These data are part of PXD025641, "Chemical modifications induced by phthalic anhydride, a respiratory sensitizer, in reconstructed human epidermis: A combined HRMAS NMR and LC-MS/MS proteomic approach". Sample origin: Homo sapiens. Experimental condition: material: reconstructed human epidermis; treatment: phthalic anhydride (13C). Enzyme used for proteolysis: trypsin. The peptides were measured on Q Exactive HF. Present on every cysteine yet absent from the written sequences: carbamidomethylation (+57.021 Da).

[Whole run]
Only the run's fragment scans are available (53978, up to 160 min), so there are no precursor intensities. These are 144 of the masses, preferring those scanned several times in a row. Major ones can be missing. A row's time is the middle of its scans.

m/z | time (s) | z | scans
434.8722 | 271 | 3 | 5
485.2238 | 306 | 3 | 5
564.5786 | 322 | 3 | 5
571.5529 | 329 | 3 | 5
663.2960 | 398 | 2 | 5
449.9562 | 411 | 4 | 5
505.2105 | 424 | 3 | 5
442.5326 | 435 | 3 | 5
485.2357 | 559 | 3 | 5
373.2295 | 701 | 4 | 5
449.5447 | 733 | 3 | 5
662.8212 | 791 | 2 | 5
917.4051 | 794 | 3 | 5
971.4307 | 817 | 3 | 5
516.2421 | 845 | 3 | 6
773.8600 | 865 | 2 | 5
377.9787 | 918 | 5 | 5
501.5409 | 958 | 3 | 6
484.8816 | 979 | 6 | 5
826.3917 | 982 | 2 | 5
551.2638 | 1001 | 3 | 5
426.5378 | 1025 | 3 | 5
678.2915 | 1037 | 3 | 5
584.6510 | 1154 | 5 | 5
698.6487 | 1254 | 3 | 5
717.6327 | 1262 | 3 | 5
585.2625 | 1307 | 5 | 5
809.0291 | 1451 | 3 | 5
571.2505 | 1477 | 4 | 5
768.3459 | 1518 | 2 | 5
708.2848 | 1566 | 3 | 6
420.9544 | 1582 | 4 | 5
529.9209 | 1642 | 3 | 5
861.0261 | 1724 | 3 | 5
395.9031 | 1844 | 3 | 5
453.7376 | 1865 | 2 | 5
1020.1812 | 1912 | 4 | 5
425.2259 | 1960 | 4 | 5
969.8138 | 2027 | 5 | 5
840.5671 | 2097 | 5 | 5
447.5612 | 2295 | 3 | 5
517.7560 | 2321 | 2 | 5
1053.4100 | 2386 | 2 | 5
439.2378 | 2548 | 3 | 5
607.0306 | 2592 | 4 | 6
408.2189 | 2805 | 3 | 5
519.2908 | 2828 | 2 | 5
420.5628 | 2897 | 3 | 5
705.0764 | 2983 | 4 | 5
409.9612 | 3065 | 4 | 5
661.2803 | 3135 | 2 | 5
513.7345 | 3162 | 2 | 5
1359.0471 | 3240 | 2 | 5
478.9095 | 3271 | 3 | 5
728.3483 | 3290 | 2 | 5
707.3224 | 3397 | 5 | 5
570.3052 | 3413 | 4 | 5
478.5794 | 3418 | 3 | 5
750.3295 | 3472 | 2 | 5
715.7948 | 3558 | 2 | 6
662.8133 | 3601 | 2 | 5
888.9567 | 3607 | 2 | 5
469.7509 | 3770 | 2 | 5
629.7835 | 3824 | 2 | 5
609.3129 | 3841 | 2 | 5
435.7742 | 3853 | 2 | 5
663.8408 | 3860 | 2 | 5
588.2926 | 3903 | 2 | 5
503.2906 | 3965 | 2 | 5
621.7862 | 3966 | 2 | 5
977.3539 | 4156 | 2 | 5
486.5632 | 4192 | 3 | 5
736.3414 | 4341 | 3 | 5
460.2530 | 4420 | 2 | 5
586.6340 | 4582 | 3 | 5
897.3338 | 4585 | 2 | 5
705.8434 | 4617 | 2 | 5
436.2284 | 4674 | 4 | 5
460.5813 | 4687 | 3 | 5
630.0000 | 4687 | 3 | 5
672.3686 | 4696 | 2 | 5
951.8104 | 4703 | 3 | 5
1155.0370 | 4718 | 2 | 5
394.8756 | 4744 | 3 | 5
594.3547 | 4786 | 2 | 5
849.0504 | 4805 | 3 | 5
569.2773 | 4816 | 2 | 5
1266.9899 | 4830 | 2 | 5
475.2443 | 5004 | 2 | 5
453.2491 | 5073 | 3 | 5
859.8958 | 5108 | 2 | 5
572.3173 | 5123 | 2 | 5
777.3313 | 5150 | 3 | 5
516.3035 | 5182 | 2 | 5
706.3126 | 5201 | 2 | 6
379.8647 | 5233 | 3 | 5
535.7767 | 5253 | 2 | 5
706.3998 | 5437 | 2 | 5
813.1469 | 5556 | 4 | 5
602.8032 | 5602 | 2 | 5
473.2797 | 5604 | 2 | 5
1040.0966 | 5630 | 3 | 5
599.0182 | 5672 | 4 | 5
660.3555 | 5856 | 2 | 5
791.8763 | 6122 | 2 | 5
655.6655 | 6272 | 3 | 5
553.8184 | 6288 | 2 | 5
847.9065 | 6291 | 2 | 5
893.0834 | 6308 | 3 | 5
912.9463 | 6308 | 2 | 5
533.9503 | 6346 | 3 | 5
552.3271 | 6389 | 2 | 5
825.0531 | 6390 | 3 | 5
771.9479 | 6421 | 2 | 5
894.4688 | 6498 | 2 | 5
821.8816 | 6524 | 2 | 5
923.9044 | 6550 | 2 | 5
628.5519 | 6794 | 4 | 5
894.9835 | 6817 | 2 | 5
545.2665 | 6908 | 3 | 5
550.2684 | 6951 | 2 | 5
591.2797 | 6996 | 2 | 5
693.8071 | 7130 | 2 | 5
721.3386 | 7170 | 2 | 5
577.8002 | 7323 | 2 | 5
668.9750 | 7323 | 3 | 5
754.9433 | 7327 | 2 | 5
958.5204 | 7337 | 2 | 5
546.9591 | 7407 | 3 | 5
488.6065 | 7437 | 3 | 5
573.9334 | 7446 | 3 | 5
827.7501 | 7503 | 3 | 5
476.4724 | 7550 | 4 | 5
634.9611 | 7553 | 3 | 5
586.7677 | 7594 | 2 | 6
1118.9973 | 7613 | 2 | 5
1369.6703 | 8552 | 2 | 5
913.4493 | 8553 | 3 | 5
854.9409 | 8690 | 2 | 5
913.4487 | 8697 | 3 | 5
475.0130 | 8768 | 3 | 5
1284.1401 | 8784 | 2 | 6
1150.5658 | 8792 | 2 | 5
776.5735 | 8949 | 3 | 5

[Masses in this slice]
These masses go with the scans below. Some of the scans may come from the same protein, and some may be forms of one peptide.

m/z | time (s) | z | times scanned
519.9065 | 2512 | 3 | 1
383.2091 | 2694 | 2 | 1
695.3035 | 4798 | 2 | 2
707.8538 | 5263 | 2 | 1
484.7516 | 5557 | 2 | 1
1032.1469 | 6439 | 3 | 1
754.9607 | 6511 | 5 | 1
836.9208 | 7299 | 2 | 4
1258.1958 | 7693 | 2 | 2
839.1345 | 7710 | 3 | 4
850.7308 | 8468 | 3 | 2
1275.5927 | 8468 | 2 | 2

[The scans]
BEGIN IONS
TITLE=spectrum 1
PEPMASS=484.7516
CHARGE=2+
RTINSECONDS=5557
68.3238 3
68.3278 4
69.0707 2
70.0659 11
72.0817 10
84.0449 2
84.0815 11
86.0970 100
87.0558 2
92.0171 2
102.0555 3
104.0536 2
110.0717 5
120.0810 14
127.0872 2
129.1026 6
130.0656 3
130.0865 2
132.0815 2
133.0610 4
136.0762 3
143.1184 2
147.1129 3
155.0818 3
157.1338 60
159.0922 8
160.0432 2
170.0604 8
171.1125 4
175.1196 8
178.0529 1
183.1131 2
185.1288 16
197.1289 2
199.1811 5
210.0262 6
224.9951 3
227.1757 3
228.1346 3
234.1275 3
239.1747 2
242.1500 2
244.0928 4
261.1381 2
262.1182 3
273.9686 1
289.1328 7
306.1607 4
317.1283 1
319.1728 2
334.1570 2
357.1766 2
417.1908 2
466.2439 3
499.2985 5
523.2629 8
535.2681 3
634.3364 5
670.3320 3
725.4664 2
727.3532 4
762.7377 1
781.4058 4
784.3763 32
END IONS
Top hit: ALGGFGFGSR (0.99)
Fragment annotation:
  86.10 L/I immonium
  120.08 F immonium
  143.12 int(LG-CO)
  157.13 a2
  171.11 int(LG)
  175.12 y1
  185.13 b2
  228.13 int(LGG)
  242.15 b3
  262.12 int(GGF)
  319.17 y3
  466.24 y4
  523.26 y5
  670.33 y6
  727.35 y7
  784.38 y8

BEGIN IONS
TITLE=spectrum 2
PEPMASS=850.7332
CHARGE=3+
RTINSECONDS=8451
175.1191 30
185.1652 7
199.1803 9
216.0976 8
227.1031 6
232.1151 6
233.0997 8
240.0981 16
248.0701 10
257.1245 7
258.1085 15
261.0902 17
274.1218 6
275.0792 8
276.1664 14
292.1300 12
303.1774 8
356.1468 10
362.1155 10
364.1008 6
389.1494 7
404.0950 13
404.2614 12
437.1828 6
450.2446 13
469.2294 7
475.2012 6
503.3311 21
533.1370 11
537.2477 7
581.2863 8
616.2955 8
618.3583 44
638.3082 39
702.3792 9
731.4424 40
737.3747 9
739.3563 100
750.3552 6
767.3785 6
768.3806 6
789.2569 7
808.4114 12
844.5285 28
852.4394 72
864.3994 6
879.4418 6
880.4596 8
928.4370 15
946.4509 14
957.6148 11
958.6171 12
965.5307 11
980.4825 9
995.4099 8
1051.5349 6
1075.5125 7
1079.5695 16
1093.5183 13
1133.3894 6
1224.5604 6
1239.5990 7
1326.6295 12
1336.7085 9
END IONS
Top hit: FPEELTQTFMSCNLITGMFQR (0.99)
Fragment annotation:
  175.12 y1
  227.10 int(PE)
  248.07 int(SC)
  275.08 int(CN)
  303.18 y2
  356.15 int(PEE)
  362.12 int(SCN)
  437.18 int(TGMF)
  450.24 y3
  469.23 int(PEEL)
  581.29 y4
  616.30 b5
  638.31 y5
  739.36 y6
  852.44 y7
  928.44 b8-H2O
  946.45 b8
  965.53 y8
  1075.51 b9-H2O
  1079.57 y9
  1093.52 b9
  1224.56 b10
  1239.60 y10
  1326.63 y11

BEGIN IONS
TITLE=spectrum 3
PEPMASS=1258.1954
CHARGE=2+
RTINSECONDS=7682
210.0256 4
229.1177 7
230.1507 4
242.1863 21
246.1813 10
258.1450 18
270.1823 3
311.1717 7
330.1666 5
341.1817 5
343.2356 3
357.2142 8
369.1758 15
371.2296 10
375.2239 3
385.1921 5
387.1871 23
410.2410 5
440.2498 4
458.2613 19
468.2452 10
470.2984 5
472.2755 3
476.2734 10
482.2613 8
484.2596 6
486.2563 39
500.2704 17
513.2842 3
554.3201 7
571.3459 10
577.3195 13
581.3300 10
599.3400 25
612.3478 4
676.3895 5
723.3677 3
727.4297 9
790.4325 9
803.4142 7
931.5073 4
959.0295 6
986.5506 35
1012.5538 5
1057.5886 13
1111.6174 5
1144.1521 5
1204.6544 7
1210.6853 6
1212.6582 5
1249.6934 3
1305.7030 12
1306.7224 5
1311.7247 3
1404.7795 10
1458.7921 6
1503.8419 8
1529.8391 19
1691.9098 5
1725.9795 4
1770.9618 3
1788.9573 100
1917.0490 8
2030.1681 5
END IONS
Top hit: VETGVLKPGMVVTFAPVNVTTEVK (0.99)
Fragment annotation:
  229.12 b2
  242.19 int(LK)
  246.18 y2
  258.15 int(TGV)
  270.18 int(GVL)
  311.17 int(PVN)
  330.17 b3
  357.21 y3-H2O
  369.18 b4-H2O
  371.23 int(TGVL)
  375.22 y3
  385.19 int(PGMV)
  387.19 b4
  410.24 int(PVNV)
  458.26 y4-H2O
  468.25 b5-H2O
  476.27 y4
  484.26 int(PGMVV)
  486.26 b5
  571.35 a6
  577.32 y5
  581.33 b6-H2O
  599.34 b6
  676.39 y6
  727.43 b7
  790.43 y7
  959.03 y18²⁺
  986.55 y9
  1012.55 b10
  1057.59 y10
  1111.62 b11
  1144.15 y22²⁺
  1204.65 y11
  1210.69 b12
  1249.69 prec-NH3²⁺
  1305.70 y12
  1311.72 b13
  1404.78 y13
  1458.79 b14
  1503.84 y14
  1529.84 b15
  1691.91 y16
  1725.98 b17
  1770.96 y17-H2O
  1788.96 y17
  1917.05 y18

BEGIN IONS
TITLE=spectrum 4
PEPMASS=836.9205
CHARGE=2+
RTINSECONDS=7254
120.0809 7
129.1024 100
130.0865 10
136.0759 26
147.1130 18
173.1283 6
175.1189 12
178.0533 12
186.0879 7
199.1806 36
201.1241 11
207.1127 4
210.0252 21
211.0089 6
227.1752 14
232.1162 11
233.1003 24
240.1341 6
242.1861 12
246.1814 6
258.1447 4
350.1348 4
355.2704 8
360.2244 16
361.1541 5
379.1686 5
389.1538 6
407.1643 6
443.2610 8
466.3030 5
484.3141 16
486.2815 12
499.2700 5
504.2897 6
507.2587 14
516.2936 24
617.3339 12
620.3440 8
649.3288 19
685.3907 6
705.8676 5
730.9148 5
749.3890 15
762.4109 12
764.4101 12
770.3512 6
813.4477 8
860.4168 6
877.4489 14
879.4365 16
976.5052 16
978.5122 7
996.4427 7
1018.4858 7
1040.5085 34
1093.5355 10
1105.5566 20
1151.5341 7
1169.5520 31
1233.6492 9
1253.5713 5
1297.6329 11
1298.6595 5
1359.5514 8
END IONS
Top hit: unidentified

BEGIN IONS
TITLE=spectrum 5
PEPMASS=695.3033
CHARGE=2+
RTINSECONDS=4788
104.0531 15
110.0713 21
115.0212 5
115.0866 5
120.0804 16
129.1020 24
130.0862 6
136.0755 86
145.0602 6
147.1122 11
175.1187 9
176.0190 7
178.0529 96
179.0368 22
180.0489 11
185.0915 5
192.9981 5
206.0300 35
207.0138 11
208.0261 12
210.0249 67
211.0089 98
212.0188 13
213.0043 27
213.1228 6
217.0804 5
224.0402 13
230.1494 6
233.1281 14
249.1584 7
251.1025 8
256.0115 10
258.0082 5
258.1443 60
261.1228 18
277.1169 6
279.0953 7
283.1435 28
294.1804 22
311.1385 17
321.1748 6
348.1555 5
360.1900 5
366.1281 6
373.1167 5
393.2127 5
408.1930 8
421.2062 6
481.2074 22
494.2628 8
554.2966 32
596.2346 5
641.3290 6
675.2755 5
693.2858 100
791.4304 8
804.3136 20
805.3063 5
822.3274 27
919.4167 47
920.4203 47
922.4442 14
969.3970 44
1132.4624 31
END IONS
Top hit: SGIYFEPDCSSK (0.99)
Fragment annotation:
  120.08 F immonium
  129.10 y1-H2O
  130.09 y1-NH3
  136.08 Y immonium
  145.06 b2
  147.11 y1
  230.15 a3
  258.14 b3
  321.17 y3
  373.12 int(PDC)
  393.21 a4
  421.21 b4
  481.21 y4
  596.23 y5
  675.28 y6-H2O
  693.29 y6
  804.31 y7-H2O
  805.31 y7-NH3
  822.33 y7
  969.40 y8
  1132.46 y9

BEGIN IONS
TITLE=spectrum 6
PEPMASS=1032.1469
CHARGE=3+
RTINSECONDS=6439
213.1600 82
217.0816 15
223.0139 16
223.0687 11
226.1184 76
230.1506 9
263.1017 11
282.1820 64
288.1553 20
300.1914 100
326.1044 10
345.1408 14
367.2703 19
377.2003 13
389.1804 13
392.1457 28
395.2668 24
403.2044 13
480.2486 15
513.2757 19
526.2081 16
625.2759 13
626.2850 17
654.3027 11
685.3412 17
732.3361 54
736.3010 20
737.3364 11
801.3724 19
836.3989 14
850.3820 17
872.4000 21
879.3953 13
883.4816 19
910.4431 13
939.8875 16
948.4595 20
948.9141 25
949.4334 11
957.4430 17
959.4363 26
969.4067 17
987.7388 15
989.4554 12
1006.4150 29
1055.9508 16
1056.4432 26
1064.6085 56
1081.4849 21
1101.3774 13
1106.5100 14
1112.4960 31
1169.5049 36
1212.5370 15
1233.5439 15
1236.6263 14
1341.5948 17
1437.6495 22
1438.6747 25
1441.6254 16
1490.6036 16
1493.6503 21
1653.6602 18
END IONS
Top hit: LVSLSEQNLVDCSRPQGNQGCNGGFMAR (0.90)
Fragment annotation:
  213.16 b2
  282.18 b3-H2O
  288.16 int(SLS)
  300.19 b3
  345.14 int(SEQ)
  377.20 y3
  395.27 b4-H2O
  939.89 y17-H2O²⁺
  948.91 y17²⁺
  969.41 y9
  1006.42 y18²⁺
  1055.95 y19²⁺
  1056.44 y19²⁺ isotope
  1112.50 y20²⁺
  1169.50 y21²⁺
  1233.54 y22²⁺
  1341.59 y24²⁺
  1441.63 y26²⁺
  1493.65 y14

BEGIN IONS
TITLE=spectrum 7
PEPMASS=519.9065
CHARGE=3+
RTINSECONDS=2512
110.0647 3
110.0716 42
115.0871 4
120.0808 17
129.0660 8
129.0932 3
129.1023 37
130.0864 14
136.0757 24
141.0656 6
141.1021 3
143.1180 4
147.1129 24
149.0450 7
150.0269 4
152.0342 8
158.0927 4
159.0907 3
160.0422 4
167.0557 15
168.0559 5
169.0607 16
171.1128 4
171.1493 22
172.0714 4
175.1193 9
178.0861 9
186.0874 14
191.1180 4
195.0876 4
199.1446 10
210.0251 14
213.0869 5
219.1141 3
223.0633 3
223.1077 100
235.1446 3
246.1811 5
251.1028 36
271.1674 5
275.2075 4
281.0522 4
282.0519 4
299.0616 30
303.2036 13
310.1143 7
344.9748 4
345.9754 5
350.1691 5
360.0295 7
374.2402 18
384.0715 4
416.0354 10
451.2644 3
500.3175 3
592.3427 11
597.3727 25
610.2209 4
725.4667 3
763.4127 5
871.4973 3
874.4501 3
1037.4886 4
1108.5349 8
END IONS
Top hit: GQDGHGDQGNAFAGVK (0.90)
Fragment annotation:
  110.07 H immonium
  120.08 F immonium
  129.10 y1-H2O
  130.09 y1-NH3
  147.11 y1
  158.09 a2
  169.06 b2-NH3
  186.09 b2
  246.18 y2
  303.20 y3
  310.11 int(DGH)
  374.24 y4
  592.34 y6
  763.41 y8
  874.45 y9-NH3

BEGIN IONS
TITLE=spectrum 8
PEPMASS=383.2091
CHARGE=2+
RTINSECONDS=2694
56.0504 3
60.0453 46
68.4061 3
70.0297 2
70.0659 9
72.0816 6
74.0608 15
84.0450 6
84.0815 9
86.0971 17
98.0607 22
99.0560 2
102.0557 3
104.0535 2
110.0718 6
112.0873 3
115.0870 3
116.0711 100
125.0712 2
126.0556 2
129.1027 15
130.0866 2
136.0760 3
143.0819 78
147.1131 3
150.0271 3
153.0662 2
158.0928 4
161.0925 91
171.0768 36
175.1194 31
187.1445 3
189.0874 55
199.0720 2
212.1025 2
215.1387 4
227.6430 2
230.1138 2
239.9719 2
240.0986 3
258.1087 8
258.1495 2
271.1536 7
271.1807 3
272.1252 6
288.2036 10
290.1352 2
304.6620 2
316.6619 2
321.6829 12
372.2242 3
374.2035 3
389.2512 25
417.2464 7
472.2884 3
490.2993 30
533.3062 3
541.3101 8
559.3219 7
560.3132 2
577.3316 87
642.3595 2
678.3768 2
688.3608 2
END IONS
Top hit: STSLTTR (0.80); STSTLTR (0.15)
The peaks leave doubt about the order of one residue pair.
Fragment annotation for the first candidate:
  60.05 a1
  74.06 T immonium
  86.10 L/I immonium
  112.09 R-NH3 immonium
  158.09 y1-NH3
  161.09 a2
  171.08 b2-H2O
  175.12 y1
  187.14 int(LT-CO)
  189.09 b2
  215.14 int(LT)
  258.11 b3-H2O
  374.20 prec-H2O²⁺
  472.29 y4-H2O
  490.30 y4
  559.32 y5-H2O
  577.33 y5
  678.38 y6

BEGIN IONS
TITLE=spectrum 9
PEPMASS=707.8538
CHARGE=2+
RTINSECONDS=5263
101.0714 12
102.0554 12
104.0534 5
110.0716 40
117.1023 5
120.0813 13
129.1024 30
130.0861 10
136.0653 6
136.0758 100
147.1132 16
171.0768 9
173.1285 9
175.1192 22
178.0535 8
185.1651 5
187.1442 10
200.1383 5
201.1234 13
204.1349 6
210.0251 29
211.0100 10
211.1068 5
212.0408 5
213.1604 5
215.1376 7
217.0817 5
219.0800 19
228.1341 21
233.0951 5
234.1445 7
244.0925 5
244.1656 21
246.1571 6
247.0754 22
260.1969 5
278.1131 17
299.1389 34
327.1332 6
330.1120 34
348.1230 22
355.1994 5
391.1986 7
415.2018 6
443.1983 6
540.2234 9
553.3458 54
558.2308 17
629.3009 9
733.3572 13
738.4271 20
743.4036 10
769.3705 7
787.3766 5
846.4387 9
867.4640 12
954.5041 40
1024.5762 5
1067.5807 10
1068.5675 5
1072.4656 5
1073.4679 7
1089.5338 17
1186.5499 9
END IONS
Top hit: DMTLSEGQPPLAR (0.99)
Fragment annotation:
  101.07 Q immonium
  102.06 E immonium
  104.05 M immonium
  175.12 y1
  219.08 a2
  246.16 y2
  247.08 b2
  330.11 b3-H2O
  348.12 b3
  443.20 b4-H2O
  553.35 y5
  738.43 y7
  867.46 y8
  954.50 y9
  1067.58 y10

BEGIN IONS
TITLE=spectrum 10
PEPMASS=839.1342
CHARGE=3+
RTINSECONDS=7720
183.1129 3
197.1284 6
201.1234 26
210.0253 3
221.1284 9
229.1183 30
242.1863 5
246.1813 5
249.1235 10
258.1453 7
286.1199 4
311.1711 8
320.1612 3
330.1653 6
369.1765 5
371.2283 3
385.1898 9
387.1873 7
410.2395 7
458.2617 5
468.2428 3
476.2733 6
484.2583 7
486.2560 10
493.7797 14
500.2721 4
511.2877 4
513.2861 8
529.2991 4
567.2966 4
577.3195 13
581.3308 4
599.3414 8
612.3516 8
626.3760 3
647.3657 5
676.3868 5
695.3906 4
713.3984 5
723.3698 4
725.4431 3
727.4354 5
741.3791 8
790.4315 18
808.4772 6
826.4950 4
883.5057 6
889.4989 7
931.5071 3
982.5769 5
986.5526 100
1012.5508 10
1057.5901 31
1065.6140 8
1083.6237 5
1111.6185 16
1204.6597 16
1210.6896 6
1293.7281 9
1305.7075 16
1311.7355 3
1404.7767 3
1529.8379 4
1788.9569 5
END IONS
Same neutral mass as scan 3, at another charge. Recurring here: scan 3's y6, y7, y9, y10, y11, y12, y13 and y17.
Top hit: VETGVLKPGMVVTFAPVNVTTEVK (0.99)
Fragment annotation:
  197.13 int(PV)
  201.12 a2
  221.13 int(TF-CO)
  229.12 b2
  242.19 int(LK)
  246.18 y2
  249.12 int(TF)
  258.15 int(TGV)
  286.12 int(PGM)
  311.17 int(PVN)
  320.16 int(TFA)
  330.17 b3
  369.18 b4-H2O
  371.23 int(TGVL)
  385.19 int(PGMV)
  387.19 b4
  410.24 int(PVNV)
  458.26 y4-H2O
  468.24 b5-H2O
  476.27 y4
  484.26 int(PGMVV)
  486.26 b5
  493.78 y9²⁺
  511.29 int(PVNVT)
  529.30 y10²⁺
  577.32 y5
  581.33 b6-H2O
  599.34 b6
  647.37 b13-H2O²⁺
  676.39 y6
  727.44 b7
  790.43 y7
  889.50 y8
  986.55 y9
  1012.55 b10
  1057.59 y10
  1083.62 a11
  1111.62 b11
  1204.66 y11
  1210.69 b12
  1293.73 b13-H2O
  1305.71 y12
  1311.74 b13
  1404.78 y13
  1529.84 b15
  1788.96 y17

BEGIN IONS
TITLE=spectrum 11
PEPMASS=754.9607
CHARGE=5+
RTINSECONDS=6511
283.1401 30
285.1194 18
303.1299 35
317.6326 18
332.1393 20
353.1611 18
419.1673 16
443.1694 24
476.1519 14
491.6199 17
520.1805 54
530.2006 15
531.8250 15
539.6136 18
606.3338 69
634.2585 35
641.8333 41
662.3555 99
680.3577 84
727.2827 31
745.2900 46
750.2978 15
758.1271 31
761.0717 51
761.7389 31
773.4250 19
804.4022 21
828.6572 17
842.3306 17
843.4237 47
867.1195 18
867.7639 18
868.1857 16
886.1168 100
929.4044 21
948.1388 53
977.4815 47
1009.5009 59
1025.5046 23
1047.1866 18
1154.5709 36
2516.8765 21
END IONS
Top hit: SQSCGPQPSWGASCPELRPHVEPRPLPSFCPPR (0.90)
Fragment annotation:
  283.14 int(GPQ)
  285.12 b3-H2O
  303.13 b3
  443.17 int(CGPQ)
  520.18 b5
  662.36 y11²⁺
  727.28 b7-H2O
  745.29 b7
  761.07 y19³⁺
  842.33 b8
  843.42 y21³⁺
  867.12 y22³⁺
  886.12 y23³⁺
  948.14 y24³⁺
  1009.50 y26³⁺

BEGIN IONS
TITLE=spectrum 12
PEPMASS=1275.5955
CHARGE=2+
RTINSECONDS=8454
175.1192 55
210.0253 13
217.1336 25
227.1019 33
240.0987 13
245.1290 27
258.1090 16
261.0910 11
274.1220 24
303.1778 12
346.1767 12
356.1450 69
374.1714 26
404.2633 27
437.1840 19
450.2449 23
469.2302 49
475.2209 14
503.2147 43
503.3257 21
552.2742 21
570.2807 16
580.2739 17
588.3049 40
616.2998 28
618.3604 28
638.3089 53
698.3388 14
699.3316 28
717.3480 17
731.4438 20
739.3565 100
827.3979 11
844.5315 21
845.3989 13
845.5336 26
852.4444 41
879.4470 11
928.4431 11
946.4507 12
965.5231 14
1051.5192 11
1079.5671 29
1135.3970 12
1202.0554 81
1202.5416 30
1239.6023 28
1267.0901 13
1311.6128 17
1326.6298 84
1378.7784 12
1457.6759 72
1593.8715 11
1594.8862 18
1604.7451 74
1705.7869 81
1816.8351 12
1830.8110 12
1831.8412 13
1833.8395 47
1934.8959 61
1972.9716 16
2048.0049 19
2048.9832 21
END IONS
The same neutral mass as scan 2, at another charge and at about the same time. The peaks in common include that scan's y3, y5, y6, y7, y8, y9, y10 and y11.
Top hit: FPEELTQTFMSCNLITGMFQR (0.99)
Fragment annotation:
  175.12 y1
  217.13 a2
  227.10 int(PE)
  245.13 b2
  303.18 y2
  346.18 a3
  356.15 int(PEE)
  374.17 b3
  450.24 y3
  469.23 int(PEEL)
  475.22 a4
  503.21 b4
  570.28 int(PEELT)
  588.30 a5
  616.30 b5
  638.31 y5
  698.34 int(PEELTQ)
  699.33 b6-H2O
  717.35 b6
  739.36 y6
  827.40 b7-H2O
  845.40 b7
  852.44 y7
  928.44 b8-H2O
  946.45 b8
  965.52 y8
  1079.57 y9
  1202.06 y20²⁺
  1239.60 y10
  1267.09 prec-NH3²⁺
  1326.63 y11
  1457.68 y12
  1604.75 y13
  1705.79 y14
  1816.84 y15-NH3
  1833.84 y15
  1934.90 y16
  2048.00 y17
Likely co-fragmented peptide: LCYVALDFEQEMATAASSSSLEK [z=2] - b2 274.12, b3 437.18, y9 879.45, y13 1311.61, y17 1830.81

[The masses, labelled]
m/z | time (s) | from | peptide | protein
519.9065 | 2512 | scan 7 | GQDGHGDQGNAFAGVK | KPRP (or a close relative)
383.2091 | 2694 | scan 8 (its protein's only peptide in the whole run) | STSLTTR (uncertain) | MUC6, if the peptide is right (rests on one peptide)
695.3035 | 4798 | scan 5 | SGIYFEPDCSSK | CTSV
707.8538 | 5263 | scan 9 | DMTLSEGQPPLAR | NLRP10
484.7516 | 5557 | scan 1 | ALGGFGFGSR | KRT79 (or a close relative)
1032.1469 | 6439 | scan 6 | LVSLSEQNLVDCSRPQGNQGCNGGFMAR | CTSV
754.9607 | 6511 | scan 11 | SQSCGPQPSWGASCPELRPHVEPRPLPSFCPPR | KPRP (or a close relative)
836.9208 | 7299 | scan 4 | unlabelled | -
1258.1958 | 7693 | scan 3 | VETGVLKPGMVVTFAPVNVTTEVK | EEF1A1 (or a close relative)
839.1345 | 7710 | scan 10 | VETGVLKPGMVVTFAPVNVTTEVK | EEF1A1 (or a close relative)
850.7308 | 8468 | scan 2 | FPEELTQTFMSCNLITGMFQR | EEF1G
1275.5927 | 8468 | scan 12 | FPEELTQTFMSCNLITGMFQR | EEF1G

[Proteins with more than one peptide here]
- Scans 5 and 6: 2 peptides of Cathepsin L2 (CTSV, O60911). These scans cover residues 158-185 and 262-273 of its 334 residues.
- Scans 7 and 11: 2 peptides of Keratinocyte proline-rich protein (KPRP, Q5T749). These scans cover residues 354-386 and 556-571 of its 579 residues.